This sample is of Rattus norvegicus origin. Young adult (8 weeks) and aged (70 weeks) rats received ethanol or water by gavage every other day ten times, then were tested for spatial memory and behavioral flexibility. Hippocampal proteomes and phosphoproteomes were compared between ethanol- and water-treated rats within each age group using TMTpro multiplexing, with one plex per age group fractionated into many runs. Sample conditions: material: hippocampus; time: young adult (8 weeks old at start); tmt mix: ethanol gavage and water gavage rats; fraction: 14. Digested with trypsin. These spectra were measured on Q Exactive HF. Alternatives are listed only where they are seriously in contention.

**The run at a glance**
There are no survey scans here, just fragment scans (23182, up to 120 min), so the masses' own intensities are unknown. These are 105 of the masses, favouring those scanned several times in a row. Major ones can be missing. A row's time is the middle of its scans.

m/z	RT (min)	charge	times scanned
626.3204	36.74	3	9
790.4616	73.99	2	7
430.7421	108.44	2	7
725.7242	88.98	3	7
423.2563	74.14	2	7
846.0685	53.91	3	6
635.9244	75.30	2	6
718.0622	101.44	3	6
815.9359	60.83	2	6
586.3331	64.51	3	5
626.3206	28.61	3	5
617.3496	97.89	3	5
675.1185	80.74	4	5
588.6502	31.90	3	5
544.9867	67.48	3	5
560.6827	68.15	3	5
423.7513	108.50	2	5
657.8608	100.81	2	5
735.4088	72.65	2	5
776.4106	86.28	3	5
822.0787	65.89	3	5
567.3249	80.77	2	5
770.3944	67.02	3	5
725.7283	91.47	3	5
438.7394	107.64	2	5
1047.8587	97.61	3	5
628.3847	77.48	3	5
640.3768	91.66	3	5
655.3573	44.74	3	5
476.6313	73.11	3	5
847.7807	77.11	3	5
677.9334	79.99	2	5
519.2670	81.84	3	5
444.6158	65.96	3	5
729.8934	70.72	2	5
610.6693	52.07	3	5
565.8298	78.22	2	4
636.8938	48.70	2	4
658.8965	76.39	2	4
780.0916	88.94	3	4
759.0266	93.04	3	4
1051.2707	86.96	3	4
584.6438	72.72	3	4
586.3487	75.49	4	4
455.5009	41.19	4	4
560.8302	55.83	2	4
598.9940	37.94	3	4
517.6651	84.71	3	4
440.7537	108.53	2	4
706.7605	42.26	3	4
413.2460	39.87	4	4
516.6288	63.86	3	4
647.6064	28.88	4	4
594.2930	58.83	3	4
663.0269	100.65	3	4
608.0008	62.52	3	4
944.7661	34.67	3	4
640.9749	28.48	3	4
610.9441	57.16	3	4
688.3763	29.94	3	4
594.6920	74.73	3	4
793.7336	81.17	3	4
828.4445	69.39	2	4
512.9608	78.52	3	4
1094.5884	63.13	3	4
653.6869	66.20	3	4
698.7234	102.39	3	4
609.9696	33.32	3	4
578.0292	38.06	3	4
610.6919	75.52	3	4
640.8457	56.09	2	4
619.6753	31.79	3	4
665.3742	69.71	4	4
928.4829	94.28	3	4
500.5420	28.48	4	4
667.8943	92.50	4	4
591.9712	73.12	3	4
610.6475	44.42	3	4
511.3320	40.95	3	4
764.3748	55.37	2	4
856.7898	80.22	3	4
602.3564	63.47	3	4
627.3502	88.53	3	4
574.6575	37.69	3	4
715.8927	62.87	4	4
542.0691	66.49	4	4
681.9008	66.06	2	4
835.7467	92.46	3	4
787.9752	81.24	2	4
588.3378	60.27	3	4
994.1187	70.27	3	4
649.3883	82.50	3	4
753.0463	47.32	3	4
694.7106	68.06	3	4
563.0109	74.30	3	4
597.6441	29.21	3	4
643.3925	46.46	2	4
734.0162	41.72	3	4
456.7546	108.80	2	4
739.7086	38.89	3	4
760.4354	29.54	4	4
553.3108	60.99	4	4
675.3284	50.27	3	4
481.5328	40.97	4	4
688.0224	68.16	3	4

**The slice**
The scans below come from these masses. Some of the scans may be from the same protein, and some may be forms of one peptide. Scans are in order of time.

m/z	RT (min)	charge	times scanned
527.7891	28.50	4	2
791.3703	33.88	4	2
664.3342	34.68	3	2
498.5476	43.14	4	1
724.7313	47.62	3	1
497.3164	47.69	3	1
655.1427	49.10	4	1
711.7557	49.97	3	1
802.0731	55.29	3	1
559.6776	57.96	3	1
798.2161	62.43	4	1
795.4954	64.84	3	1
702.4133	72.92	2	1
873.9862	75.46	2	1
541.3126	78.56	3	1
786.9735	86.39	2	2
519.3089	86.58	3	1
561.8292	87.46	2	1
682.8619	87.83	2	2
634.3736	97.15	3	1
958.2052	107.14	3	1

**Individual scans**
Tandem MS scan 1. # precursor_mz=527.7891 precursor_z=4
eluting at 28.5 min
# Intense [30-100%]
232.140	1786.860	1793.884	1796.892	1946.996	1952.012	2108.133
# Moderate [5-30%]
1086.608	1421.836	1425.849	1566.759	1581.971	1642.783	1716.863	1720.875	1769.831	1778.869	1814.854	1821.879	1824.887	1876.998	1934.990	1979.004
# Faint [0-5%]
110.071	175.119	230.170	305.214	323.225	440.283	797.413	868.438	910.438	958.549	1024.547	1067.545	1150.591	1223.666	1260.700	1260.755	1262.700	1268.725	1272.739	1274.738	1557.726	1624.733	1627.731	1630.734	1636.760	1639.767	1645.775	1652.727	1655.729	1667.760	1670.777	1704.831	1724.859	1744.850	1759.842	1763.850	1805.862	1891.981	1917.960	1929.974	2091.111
Match: not identified

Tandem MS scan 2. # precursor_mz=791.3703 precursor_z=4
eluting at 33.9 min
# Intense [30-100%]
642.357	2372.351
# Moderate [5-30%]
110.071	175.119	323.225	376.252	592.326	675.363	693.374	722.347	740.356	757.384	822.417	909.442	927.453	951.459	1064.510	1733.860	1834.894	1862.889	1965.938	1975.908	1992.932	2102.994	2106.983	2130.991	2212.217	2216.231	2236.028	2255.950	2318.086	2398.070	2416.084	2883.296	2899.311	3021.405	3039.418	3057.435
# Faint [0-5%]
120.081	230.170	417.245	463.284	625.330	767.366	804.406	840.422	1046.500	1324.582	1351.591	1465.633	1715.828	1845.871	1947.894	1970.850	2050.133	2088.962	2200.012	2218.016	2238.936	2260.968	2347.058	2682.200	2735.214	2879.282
Match: not identified

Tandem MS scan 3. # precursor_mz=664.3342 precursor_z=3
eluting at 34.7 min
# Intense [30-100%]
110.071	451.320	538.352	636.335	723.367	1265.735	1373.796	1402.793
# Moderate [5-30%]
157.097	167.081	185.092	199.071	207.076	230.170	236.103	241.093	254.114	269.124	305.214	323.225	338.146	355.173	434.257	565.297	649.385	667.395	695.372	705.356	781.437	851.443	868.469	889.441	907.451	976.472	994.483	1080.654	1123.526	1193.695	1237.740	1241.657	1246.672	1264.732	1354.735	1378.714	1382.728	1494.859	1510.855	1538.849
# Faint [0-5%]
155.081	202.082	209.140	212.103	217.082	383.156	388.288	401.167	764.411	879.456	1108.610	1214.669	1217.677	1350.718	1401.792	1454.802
Match: (tmtpro)-EMASPSSESNESK(tmtpro) (prob. 0.99)
From: SEC23-interacting protein (Sec23ip, A6IA18)
Matched peaks: 157.10 -> int(SP-CO), 167.08 -> int(SP-H2O), 185.09 -> int(SP), 199.07 -> int(SE-H2O), 202.08 -> int(SN), 217.08 -> int(SE), 305.21 -> intact tag, 401.17 -> int(PSSE), 434.26 -> b1, 451.32 -> y1, 538.35 -> y2, 565.30 -> b2, 636.34 -> b3, 649.39 -> y3-H2O, 667.40 -> y3, 695.37 -> a4, 705.36 -> b4-H2O, 723.37 -> b4, 764.41 -> y4-NH3, 781.44 -> y4, 851.44 -> y5-NH3, 868.47 -> y5, 879.46 -> a6, 889.44 -> b6-H2O, 907.45 -> b6, 976.47 -> b7-H2O, 994.48 -> b7, 1123.53 -> b8

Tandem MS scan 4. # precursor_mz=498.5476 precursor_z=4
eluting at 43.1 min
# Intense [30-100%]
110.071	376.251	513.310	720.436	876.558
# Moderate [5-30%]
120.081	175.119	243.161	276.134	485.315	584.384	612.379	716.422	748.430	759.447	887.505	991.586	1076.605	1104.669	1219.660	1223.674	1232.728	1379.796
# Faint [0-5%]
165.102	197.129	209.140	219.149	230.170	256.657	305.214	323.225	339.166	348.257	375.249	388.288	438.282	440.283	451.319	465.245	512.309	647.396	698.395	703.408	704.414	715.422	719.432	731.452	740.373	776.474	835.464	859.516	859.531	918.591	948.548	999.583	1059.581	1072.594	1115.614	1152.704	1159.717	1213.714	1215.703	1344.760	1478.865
Match: (tmtpro)-AHVFQIDPATK(tmtpro)R (prob. 0.99)
From: Homer protein homolog 3 (Homer3, Q9Z2X5)
Matched peaks: 110.07 -> immonium H, 120.08 -> immonium F, 175.12 -> y1, 276.13 -> int(FQ), 305.21 -> intact tag, 348.26 -> a1, 376.25 -> b1, 485.32 -> a2, 513.31 -> b2, 584.38 -> a3, 612.38 -> b3, 731.45 -> a4, 759.45 -> b4, 859.52 -> a5, 859.53 -> y5-NH3, 876.56 -> y5, 887.51 -> b5, 991.59 -> y6, 1104.67 -> y7, 1115.61 -> b7, 1215.70 -> y8-NH3, 1232.73 -> y8, 1379.80 -> y9, 1478.87 -> y10

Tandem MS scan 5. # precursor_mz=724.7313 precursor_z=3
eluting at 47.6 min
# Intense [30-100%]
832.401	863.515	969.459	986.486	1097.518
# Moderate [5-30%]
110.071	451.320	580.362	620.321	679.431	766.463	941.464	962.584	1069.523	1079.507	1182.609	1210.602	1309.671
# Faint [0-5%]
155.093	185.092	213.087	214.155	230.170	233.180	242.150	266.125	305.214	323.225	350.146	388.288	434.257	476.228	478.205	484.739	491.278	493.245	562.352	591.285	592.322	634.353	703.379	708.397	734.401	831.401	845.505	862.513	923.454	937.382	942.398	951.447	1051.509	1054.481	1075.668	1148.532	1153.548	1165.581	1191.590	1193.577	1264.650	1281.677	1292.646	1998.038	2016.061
Match: (tmtpro)-EGEPDHQIVPSVEK(tmtpro) (prob. 0.99)
From: PDZ domain-containing protein 8 (Pdzd8, D3ZXY2)
Matched peaks: 110.07 -> immonium H, 185.09 -> int(PS), 213.09 -> int(PD), 214.16 -> int(QI-CO), 242.15 -> int(QI), 266.13 -> int(HQ), 305.21 -> intact tag, 350.15 -> int(PDH), 434.26 -> b1, 451.32 -> y1, 476.23 -> b6-H2O++, 478.21 -> int(PDHQ), 491.28 -> b2, 562.35 -> y2-H2O, 580.36 -> y2, 591.29 -> int(PDHQI), 592.32 -> a3, 620.32 -> b3, 679.43 -> y3, 766.46 -> y4, 832.40 -> b5, 845.51 -> y5-H2O, 863.52 -> y5, 941.46 -> a6, 951.45 -> b6-H2O, 962.58 -> y6, 969.46 -> b6, 1069.52 -> a7, 1075.67 -> y7, 1079.51 -> b7-H2O, 1097.52 -> b7, 1182.61 -> a8, 1193.58 -> b8-NH3, 1210.60 -> b8, 1281.68 -> a9, 1292.65 -> b9-NH3, 1309.67 -> b9

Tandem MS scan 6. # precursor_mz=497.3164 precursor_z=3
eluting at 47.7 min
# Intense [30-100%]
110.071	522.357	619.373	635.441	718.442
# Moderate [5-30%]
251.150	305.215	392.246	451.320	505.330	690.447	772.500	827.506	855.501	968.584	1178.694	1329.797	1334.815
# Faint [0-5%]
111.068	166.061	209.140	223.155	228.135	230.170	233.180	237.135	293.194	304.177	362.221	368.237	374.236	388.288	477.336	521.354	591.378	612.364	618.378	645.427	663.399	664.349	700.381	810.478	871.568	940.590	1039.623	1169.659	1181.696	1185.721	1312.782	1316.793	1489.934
Match: (tmtpro)-NTVVHLAK(tmtpro) (prob. 0.65); or (tmtpro)-NTVHVLAK(tmtpro) (prob. 0.10)
Matched peaks (top candidate): 110.07 -> immonium H, 209.14 -> int(VH-CO), 223.16 -> int(HL-CO), 237.14 -> int(VH), 251.15 -> int(HL), 305.22 -> intact tag, 451.32 -> y1, 505.33 -> y2-NH3, 522.36 -> y2, 591.38 -> a3, 619.37 -> b3, 635.44 -> y3, 690.45 -> a4, 718.44 -> b4, 772.50 -> y4, 827.51 -> a5, 855.50 -> b5, 871.57 -> y5, 940.59 -> a6, 968.58 -> b6, 1039.62 -> b7, 1489.93 -> precursor

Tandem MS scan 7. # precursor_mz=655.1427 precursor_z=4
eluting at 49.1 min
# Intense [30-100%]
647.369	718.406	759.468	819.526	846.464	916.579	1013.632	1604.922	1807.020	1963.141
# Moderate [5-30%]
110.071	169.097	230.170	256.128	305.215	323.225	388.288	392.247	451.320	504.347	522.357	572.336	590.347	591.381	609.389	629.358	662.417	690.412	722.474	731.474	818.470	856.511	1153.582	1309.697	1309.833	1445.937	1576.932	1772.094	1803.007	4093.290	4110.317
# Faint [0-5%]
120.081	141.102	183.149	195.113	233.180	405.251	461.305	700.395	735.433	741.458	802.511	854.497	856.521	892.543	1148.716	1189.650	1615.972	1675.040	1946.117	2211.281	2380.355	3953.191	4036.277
Match: (tmtpro)-SPTGAQPASAK(tmtpro)PPPLSAK(tmtpro) (prob. 0.99)
From: Interferon regulatory factor 2 binding protein 2 (Irf2bp2, A0A8I5ZR43)
Matched peaks: 141.10 -> int(PA-CO), 169.10 -> int(PA), 195.11 -> int(PP), 256.13 -> int(PTG), 305.22 -> intact tag, 392.25 -> b1, 405.25 -> int(PPPL), 451.32 -> y1, 461.31 -> a2, 504.35 -> y2-H2O, 522.36 -> y2, 572.34 -> b3-H2O, 590.35 -> b3, 591.38 -> y3-H2O, 609.39 -> y3, 629.36 -> b4-H2O, 647.37 -> b4, 662.42 -> int(ASAK(tmtpro)), 690.41 -> a5, 700.40 -> b5-H2O, 718.41 -> b5, 722.47 -> y4, 759.47 -> int(PASAK(tmtpro)), 802.51 -> y10++, 818.47 -> a6, 819.53 -> y5, 846.46 -> b6, 856.52 -> int(PASAK(tmtpro)P), 916.58 -> y6, 1013.63 -> y7, 1445.94 -> y8, 1576.93 -> a11, 1604.92 -> b11, 1675.04 -> y11, 1772.09 -> y12

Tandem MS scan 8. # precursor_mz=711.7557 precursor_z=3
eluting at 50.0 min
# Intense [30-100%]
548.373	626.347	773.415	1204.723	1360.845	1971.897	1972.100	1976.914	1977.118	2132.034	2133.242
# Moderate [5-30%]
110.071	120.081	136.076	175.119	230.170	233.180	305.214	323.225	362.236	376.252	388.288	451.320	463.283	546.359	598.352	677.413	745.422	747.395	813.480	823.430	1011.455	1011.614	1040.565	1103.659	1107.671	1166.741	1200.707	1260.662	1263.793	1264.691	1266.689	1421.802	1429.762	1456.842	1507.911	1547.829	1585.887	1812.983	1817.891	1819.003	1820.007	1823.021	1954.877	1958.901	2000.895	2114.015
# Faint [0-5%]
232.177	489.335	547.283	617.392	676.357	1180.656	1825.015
Match: (tmtpro)-GTYFPPGK(tmtpro)EPK(tmtpro) (prob. 0.99)
From: Probable ATP-dependent RNA helicase DDX46 (Ddx46, Q62780)
Matched peaks: 120.08 -> immonium F, 136.08 -> immonium Y, 305.21 -> intact tag, 362.24 -> b1, 451.32 -> y1, 463.28 -> b2, 546.36 -> y4-H2O++, 548.37 -> y2, 598.35 -> a3, 626.35 -> b3, 677.41 -> y3, 745.42 -> a4, 773.42 -> b4, 813.48 -> int(PPGK(tmtpro)E), 1166.74 -> y5, 1263.79 -> y6, 1360.85 -> y7, 1456.84 -> b8, 1507.91 -> y8, 1585.89 -> b9, 2133.24 -> precursor

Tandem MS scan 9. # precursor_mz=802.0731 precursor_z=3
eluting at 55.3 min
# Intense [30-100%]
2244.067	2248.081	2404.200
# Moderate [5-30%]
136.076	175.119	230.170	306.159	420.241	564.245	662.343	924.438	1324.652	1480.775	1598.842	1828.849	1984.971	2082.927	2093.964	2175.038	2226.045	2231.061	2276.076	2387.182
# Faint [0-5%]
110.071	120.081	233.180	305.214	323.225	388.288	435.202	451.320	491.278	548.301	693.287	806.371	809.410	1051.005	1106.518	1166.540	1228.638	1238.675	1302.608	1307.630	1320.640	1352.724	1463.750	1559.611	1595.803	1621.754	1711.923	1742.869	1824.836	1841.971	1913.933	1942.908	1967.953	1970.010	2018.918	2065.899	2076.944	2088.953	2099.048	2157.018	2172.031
Match: (tmtpro)-DAGNFDQNK(tmtpro)LEEEMR (prob. 0.99)
From: Probable ATP-dependent RNA helicase DDX46 (Ddx46, Q62780)
Matched peaks: 120.08 -> immonium F, 175.12 -> y1, 305.21 -> intact tag, 306.16 -> y2, 420.24 -> b1, 435.20 -> y3, 491.28 -> b2, 548.30 -> b3, 564.25 -> y4, 662.34 -> b4, 693.29 -> y5, 806.37 -> y6, 809.41 -> b5, 924.44 -> b6, 1166.54 -> b8, 1238.68 -> y7, 1352.72 -> y8, 1463.75 -> y9-NH3, 1480.78 -> y9, 1595.80 -> y10, 1598.84 -> b9, 1711.92 -> b10, 1742.87 -> y11, 1913.93 -> y13, 1967.95 -> y14-NH3, 1970.01 -> b12, 1984.97 -> y14, 2099.05 -> b13, 2404.20 -> precursor

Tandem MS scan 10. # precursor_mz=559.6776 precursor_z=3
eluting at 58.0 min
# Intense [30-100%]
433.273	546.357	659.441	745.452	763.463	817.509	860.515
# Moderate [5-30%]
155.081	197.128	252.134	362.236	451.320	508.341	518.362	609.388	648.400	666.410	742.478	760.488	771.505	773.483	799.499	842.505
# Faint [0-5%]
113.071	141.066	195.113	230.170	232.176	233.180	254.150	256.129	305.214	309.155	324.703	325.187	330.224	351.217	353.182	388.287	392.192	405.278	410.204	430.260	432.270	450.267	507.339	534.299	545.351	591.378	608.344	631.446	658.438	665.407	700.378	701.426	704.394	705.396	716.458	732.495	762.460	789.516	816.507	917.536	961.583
Match: (tmtpro)-GAILTGPPGTGK(tmtpro) (prob. 0.99)
From: AFG3 like matrix AAA peptidase subunit 2 (Afg3l2, F1LN92)
Matched peaks: 155.08 -> int(GP), 195.11 -> int(PP), 252.13 -> int(GPP), 256.13 -> int(TGP), 305.21 -> intact tag, 309.16 -> int(GPPG), 324.70 -> y4-H2O++, 353.18 -> int(TGPP), 362.24 -> b1, 405.28 -> a2, 410.20 -> int(PPGTG), 433.27 -> b2, 450.27 -> y7-H2O++, 451.32 -> y1, 508.34 -> y2, 518.36 -> a3, 546.36 -> b3, 591.38 -> y3-H2O, 609.39 -> y3, 631.45 -> a4, 648.40 -> y4-H2O, 659.44 -> b4, 666.41 -> y4, 732.50 -> a5, 742.48 -> b5-H2O, 745.45 -> y5-H2O, 760.49 -> b5, 763.46 -> y5, 789.52 -> a6, 799.50 -> b6-H2O, 817.51 -> b6, 842.51 -> y6-H2O, 860.52 -> y6, 917.54 -> y7

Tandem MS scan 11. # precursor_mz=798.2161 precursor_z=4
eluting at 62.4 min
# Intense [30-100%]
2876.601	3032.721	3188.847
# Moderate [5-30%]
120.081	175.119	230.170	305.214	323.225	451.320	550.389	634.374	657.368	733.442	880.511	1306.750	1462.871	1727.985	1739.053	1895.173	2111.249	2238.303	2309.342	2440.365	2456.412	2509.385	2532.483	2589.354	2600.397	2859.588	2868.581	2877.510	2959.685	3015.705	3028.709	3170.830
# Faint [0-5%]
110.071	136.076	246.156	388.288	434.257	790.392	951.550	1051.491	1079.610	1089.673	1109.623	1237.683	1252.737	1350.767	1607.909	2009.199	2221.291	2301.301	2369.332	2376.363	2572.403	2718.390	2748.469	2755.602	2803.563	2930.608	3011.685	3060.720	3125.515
Match: (tmtpro)-ESLVFAQTDK(tmtpro)PIYK(tmtpro)PGQTVR (prob. 0.99)
From: Alpha-2-macroglobulin (A2m, P06238)
Matched peaks: 120.08 -> immonium F, 136.08 -> immonium Y, 175.12 -> y1, 305.21 -> intact tag, 434.26 -> b1, 634.37 -> b3, 657.37 -> y6, 733.44 -> b4, 880.51 -> b5, 951.55 -> b6, 1079.61 -> b7, 1089.67 -> y7, 1252.74 -> y8, 1462.87 -> y10, 1727.99 -> b10, 1895.17 -> y11, 2111.25 -> y13, 2221.29 -> y14-H2O

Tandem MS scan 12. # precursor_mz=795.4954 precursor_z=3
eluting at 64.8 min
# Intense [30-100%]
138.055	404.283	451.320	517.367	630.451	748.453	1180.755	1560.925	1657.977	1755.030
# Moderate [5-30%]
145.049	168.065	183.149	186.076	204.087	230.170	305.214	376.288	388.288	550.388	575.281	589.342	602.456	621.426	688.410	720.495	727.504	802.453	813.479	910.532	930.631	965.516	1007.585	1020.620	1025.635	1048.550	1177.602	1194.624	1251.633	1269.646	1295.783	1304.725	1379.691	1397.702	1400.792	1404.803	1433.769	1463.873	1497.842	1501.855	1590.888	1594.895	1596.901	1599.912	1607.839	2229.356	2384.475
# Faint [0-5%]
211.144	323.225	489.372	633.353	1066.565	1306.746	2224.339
Match: (tmtpro)-VLLPPPPADK(tmtpro)PAEK(tmtpro) (prob. 0.99)
From: PDZ domain-containing protein 8 (Pdzd8, D3ZXY2)
Matched peaks: 183.15 -> int(LP-CO), 211.14 -> int(LP), 305.21 -> intact tag, 376.29 -> a1, 404.28 -> b1, 451.32 -> y1, 489.37 -> a2, 517.37 -> b2, 575.28 -> int(PPPPAD), 602.46 -> a3, 630.45 -> b3, 727.50 -> b4, 748.45 -> y4, 813.48 -> int(PPADK(tmtpro)), 910.53 -> int(PPPADK(tmtpro)), 1180.76 -> y5, 1295.78 -> y6, 1463.87 -> y8, 1560.93 -> y9, 1657.98 -> y10, 1755.03 -> y11, 2384.48 -> precursor

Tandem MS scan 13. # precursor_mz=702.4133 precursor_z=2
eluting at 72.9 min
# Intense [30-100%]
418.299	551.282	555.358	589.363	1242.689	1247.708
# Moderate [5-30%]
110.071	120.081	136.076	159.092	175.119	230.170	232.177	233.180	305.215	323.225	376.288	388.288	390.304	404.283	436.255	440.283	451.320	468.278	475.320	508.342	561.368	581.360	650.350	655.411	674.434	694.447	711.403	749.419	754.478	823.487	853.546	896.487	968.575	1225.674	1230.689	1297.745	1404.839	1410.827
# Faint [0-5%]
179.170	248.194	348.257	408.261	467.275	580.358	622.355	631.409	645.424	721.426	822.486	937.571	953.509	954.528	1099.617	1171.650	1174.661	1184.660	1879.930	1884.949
Match: (tmtpro)-MDVVFGK(tmtpro) (prob. 0.99)
From: Ubiquitin associated and SH3 domain containing, B (Ubash3b, A0A8I5YC04)
Matched peaks: 120.08 -> immonium F, 305.22 -> intact tag, 408.26 -> a1, 436.26 -> b1, 451.32 -> y1, 508.34 -> y2, 551.28 -> b2, 622.36 -> a3, 650.35 -> b3, 655.41 -> y3, 721.43 -> a4, 749.42 -> b4, 754.48 -> y4, 853.55 -> y5, 896.49 -> b5, 953.51 -> b6, 968.58 -> y6

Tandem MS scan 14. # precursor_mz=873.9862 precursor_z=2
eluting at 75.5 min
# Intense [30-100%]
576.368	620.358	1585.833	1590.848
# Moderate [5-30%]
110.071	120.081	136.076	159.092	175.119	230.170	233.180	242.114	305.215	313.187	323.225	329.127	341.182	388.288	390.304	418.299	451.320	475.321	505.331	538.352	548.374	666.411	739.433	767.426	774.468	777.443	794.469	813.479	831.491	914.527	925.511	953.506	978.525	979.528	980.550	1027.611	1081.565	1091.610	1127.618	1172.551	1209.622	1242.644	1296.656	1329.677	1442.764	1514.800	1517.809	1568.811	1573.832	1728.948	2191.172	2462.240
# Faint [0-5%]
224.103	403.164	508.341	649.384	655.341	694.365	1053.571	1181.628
Match: (tmtpro)-LSDFWQQSK(tmtpro) (prob. 0.99)
From: Ubiquitin associated and SH3 domain containing, B (Ubash3b, A0A8I5YC04)
Matched peaks: 120.08 -> immonium F, 159.09 -> immonium W, 305.22 -> intact tag, 390.30 -> a1, 418.30 -> b1, 451.32 -> y1, 505.33 -> b2, 538.35 -> y2, 620.36 -> b3, 649.38 -> y3-NH3, 666.41 -> y3, 739.43 -> a4, 767.43 -> b4, 777.44 -> y4-NH3, 794.47 -> y4, 925.51 -> a5, 953.51 -> b5, 980.55 -> y5, 1053.57 -> a6, 1081.57 -> b6, 1127.62 -> y6, 1181.63 -> a7, 1209.62 -> b7, 1242.64 -> y7, 1296.66 -> b8, 1329.68 -> y8

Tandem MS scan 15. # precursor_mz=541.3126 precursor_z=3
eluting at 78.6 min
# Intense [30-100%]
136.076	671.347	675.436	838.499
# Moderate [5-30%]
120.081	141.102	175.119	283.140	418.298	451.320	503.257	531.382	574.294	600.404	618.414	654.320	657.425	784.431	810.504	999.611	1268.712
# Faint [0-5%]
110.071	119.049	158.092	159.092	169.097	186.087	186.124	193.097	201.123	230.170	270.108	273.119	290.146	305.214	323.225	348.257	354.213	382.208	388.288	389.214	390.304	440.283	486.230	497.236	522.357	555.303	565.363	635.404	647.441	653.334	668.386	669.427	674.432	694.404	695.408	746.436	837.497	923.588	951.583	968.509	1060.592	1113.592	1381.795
Match: (tmtpro)-LLSGYLPANVDR (prob. 0.99)
From: TBC1 domain family, member 22a (Tbc1d22a, A0A8I5ZPV1)
Matched peaks: 136.08 -> immonium Y, 141.10 -> int(PA-CO), 158.09 -> y1-NH3, 169.10 -> int(PA), 175.12 -> y1, 186.09 -> int(AN), 201.12 -> int(LS), 273.12 -> y2-NH3, 283.14 -> int(PAN), 290.15 -> y2, 305.21 -> intact tag, 382.21 -> int(PANV), 389.21 -> y3, 390.30 -> a1, 418.30 -> b1, 486.23 -> y4-NH3, 497.24 -> int(PANVD), 503.26 -> y4, 531.38 -> b2, 574.29 -> y5, 600.40 -> b3-H2O, 618.41 -> b3, 647.44 -> a4, 653.33 -> y6-H2O, 654.32 -> y6-NH3, 657.43 -> b4-H2O, 671.35 -> y6, 675.44 -> b4, 784.43 -> y7, 810.50 -> a5, 838.50 -> b5, 923.59 -> a6, 951.58 -> b6
Apparently also in the isolation window: (tmtpro)-DFK(tmtpro)PGDLIFAK(tmtpro) (4+, m/z 541.58): 451.32 -> y1, 522.36 -> y2, 669.43 -> y3, 999.61 -> b3, 1268.71 -> b6, 1381.80 -> b7

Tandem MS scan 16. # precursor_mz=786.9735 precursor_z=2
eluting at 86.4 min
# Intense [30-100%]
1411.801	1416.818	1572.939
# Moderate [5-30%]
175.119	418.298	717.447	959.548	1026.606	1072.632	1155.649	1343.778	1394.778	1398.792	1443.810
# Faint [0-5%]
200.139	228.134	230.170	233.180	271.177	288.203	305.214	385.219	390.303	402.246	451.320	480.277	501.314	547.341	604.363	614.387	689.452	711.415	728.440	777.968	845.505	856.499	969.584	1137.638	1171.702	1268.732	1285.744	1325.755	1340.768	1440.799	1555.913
Match: (tmtpro)-IEGLQNLVNLR (prob. 0.99)
From: Protein phosphatase 1 regulatory subunit 7 (Ppp1r7, Q5HZV9)
Matched peaks: 175.12 -> y1, 271.18 -> y2-NH3, 288.20 -> y2, 305.21 -> intact tag, 385.22 -> y3-NH3, 390.30 -> a1, 402.25 -> y3, 418.30 -> b1, 501.31 -> y4, 547.34 -> b2, 604.36 -> b3, 689.45 -> a4, 711.42 -> y6-NH3, 717.45 -> b4, 728.44 -> y6, 777.97 -> precursor-H2O++, 845.51 -> b5, 856.50 -> y7, 959.55 -> b6, 969.58 -> y8, 1026.61 -> y9, 1072.63 -> b7, 1137.64 -> y10-H2O, 1155.65 -> y10, 1171.70 -> b8, 1285.74 -> b9, 1572.94 -> precursor

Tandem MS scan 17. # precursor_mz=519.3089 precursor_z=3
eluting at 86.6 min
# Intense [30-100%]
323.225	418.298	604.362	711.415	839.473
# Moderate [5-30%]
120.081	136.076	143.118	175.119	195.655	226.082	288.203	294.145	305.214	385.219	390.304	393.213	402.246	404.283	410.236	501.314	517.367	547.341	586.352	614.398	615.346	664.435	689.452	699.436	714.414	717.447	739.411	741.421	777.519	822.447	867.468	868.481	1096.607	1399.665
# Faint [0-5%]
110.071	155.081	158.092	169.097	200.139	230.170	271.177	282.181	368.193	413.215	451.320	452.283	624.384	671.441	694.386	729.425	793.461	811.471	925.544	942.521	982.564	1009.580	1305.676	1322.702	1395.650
Against scan 16, the neutral mass is about 17.03 Da lighter. The peaks in common include scan 16's b1, b2, b3, b4, y1, y2, y3 and y4. Moved by the same mass: scan 16's b6 to 942.52, y6 to 711.42, y7 to 839.47, y9 to 1009.58.
Match: (tmtpro)-IEGLQN(-nh3)LVNLR (prob. 0.75)
From: Protein phosphatase 1 regulatory subunit 7 (Ppp1r7, Q5HZV9), if the peptide is right
Matched peaks: 158.09 -> y1-NH3, 175.12 -> y1, 226.08 -> int(QN(-nh3)), 271.18 -> y2-NH3, 288.20 -> y2, 305.21 -> intact tag, 385.22 -> y3-NH3, 390.30 -> a1, 402.25 -> y3, 418.30 -> b1, 501.31 -> y4, 547.34 -> b2, 586.35 -> b3-H2O, 604.36 -> b3, 614.40 -> y5, 689.45 -> a4, 694.39 -> y6-NH3, 699.44 -> b4-H2O, 711.42 -> y6, 717.45 -> b4, 822.45 -> y7-NH3, 839.47 -> y7, 942.52 -> b6, 1009.58 -> y9

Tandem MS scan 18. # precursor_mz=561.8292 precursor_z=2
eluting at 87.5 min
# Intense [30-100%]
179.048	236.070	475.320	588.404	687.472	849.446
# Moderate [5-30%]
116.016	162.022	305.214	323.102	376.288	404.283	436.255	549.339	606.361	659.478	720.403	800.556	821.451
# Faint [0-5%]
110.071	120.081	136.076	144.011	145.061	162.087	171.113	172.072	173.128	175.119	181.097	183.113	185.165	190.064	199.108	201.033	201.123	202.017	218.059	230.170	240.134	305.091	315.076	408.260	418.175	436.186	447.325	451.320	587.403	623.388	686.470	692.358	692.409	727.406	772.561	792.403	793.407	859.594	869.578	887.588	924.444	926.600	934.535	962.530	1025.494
Match: (tmtpro)-VALVLSGC(cam) (prob. 0.99)
From: ES1 protein homolog, mitochondrial (P56571)
Matched peaks: 145.06 -> int(SG), 173.13 -> int(LS-CO), 179.05 -> y1, 183.11 -> int(LS-H2O), 201.12 -> int(LS), 218.06 -> y2-H2O, 236.07 -> y2, 305.09 -> y3-H2O, 305.21 -> intact tag, 323.10 -> y3, 376.29 -> a1, 404.28 -> b1, 418.18 -> y4-H2O, 436.19 -> y4, 447.33 -> a2, 475.32 -> b2, 588.40 -> b3, 659.48 -> a4, 687.47 -> b4, 772.56 -> a5, 800.56 -> b5, 859.59 -> a6, 869.58 -> b6-H2O, 887.59 -> b6, 926.60 -> b7-H2O

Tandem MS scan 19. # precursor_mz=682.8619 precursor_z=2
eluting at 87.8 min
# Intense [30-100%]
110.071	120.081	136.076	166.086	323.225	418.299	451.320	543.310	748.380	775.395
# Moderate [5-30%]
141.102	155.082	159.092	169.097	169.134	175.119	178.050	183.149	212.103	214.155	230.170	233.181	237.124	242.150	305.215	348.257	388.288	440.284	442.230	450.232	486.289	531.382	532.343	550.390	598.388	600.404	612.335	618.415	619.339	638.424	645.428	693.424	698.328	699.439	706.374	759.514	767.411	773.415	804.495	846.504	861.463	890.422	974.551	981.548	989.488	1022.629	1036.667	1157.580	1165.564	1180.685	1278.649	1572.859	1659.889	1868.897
Match: unassigned

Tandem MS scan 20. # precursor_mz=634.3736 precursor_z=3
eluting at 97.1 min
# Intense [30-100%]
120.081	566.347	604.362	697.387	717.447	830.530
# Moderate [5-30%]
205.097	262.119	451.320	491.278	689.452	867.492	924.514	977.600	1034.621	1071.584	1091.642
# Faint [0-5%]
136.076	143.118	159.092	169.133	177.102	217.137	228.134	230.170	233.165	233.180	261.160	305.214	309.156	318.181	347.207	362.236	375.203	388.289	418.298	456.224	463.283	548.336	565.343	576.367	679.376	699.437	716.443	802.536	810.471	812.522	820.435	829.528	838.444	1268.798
Match: (tmtpro)-GELIIFGGLMDK(tmtpro) (prob. 0.99)
From: F-box protein 42 (Fbxo42, D4AE47)
Matched peaks: 120.08 -> immonium F, 177.10 -> int(FG-CO), 205.10 -> int(FG), 228.13 -> int(GGL), 233.17 -> int(IF-CO), 261.16 -> int(IF), 262.12 -> int(FGG), 305.21 -> intact tag, 318.18 -> int(IFG), 362.24 -> b1, 375.20 -> int(IFGG), 451.32 -> y1, 463.28 -> a2, 491.28 -> b2, 548.34 -> y2-H2O, 566.35 -> y2, 576.37 -> a3, 604.36 -> b3, 679.38 -> y3-H2O, 689.45 -> a4, 697.39 -> y3, 699.44 -> b4-H2O, 717.45 -> b4, 802.54 -> a5, 810.47 -> y4, 812.52 -> b5-H2O, 830.53 -> b5, 867.49 -> y5, 924.51 -> y6, 977.60 -> b6, 1034.62 -> b7, 1071.58 -> y7, 1091.64 -> b8

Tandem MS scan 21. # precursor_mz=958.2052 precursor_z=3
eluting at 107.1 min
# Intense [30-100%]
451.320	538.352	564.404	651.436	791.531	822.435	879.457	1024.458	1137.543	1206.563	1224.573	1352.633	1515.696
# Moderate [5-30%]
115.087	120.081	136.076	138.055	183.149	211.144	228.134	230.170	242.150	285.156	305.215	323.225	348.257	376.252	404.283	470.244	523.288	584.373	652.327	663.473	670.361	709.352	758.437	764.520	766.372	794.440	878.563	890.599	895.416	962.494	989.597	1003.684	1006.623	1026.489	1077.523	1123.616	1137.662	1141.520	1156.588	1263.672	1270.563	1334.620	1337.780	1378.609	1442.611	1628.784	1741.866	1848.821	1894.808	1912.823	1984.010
Match: (tmtpro)-QMSDEELSQYLLQLVQVLK(tmtpro) (prob. 0.99)
From: Phosphatidylinositol 4,5-bisphosphate 3-kinase catalytic subunit beta isoform (Pik3cb, Q9Z1L0)
Matched peaks: 136.08 -> immonium Y, 228.13 -> int(VQ), 242.15 -> int(LQ), 305.22 -> intact tag, 451.32 -> y1, 564.40 -> y2, 663.47 -> y3, 766.37 -> b4, 791.53 -> y4, 890.60 -> y5, 895.42 -> b5, 989.60 -> y14++, 1003.68 -> y6, 1024.46 -> b6, 1137.54 -> b7, 1206.56 -> b8-H2O, 1224.57 -> b8, 1334.62 -> b9-H2O, 1352.63 -> b9, 1515.70 -> b10, 1628.78 -> b11, 1741.87 -> b12

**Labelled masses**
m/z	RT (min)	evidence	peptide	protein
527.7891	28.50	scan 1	unlabelled	-
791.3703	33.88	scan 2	unlabelled	-
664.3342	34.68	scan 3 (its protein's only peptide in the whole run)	(tmtpro)-EMASPSSESNESK(tmtpro)	Sec23ip (rests on one peptide)
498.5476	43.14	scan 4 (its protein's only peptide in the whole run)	(tmtpro)-AHVFQIDPATK(tmtpro)R	Homer3 (rests on one peptide)
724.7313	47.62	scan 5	(tmtpro)-EGEPDHQIVPSVEK(tmtpro)	Pdzd8
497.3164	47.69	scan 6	(tmtpro)-NTVVHLAK(tmtpro) (uncertain)	-
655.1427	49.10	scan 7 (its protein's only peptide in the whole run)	(tmtpro)-SPTGAQPASAK(tmtpro)PPPLSAK(tmtpro)	Irf2bp2 (rests on one peptide)
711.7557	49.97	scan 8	(tmtpro)-GTYFPPGK(tmtpro)EPK(tmtpro)	Ddx46
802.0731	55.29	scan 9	(tmtpro)-DAGNFDQNK(tmtpro)LEEEMR	Ddx46
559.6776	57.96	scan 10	(tmtpro)-GAILTGPPGTGK(tmtpro)	Afg3l2
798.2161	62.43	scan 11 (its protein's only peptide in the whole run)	(tmtpro)-ESLVFAQTDK(tmtpro)PIYK(tmtpro)PGQTVR	A2m (rests on one peptide)
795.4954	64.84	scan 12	(tmtpro)-VLLPPPPADK(tmtpro)PAEK(tmtpro)	Pdzd8
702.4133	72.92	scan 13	(tmtpro)-MDVVFGK(tmtpro)	Ubash3b
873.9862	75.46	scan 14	(tmtpro)-LSDFWQQSK(tmtpro)	Ubash3b
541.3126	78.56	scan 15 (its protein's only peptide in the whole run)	(tmtpro)-LLSGYLPANVDR	Tbc1d22a (rests on one peptide)
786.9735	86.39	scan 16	(tmtpro)-IEGLQNLVNLR	Ppp1r7
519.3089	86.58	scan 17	(tmtpro)-IEGLQN(-nh3)LVNLR (uncertain)	Ppp1r7, if the peptide is right
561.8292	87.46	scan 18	(tmtpro)-VALVLSGC(cam)	ES1 protein homolog, mitochondrial (P56571)
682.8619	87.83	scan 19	unlabelled	-
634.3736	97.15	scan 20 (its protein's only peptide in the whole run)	(tmtpro)-GELIIFGGLMDK(tmtpro)	Fbxo42 (rests on one peptide)
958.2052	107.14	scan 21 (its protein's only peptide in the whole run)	(tmtpro)-QMSDEELSQYLLQLVQVLK(tmtpro)	Pik3cb (rests on one peptide)

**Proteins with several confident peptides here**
- Scans 5 and 12: 2 peptides of PDZ domain-containing protein 8 (Pdzd8, D3ZXY2). These scans cover residues 619-632 and 796-809 of its 1152 residues.
- Scans 8 and 9: 2 peptides of Probable ATP-dependent RNA helicase DDX46 (Ddx46, Q62780). These scans cover residues 147-161 and 971-981 of its 1032 residues.
- Scans 13 and 14: 2 peptides of Ubiquitin associated and SH3 domain containing, B (Ubash3b, A0A8I5YC04). These scans cover residues 65-73 and 356-362 of its 610 residues.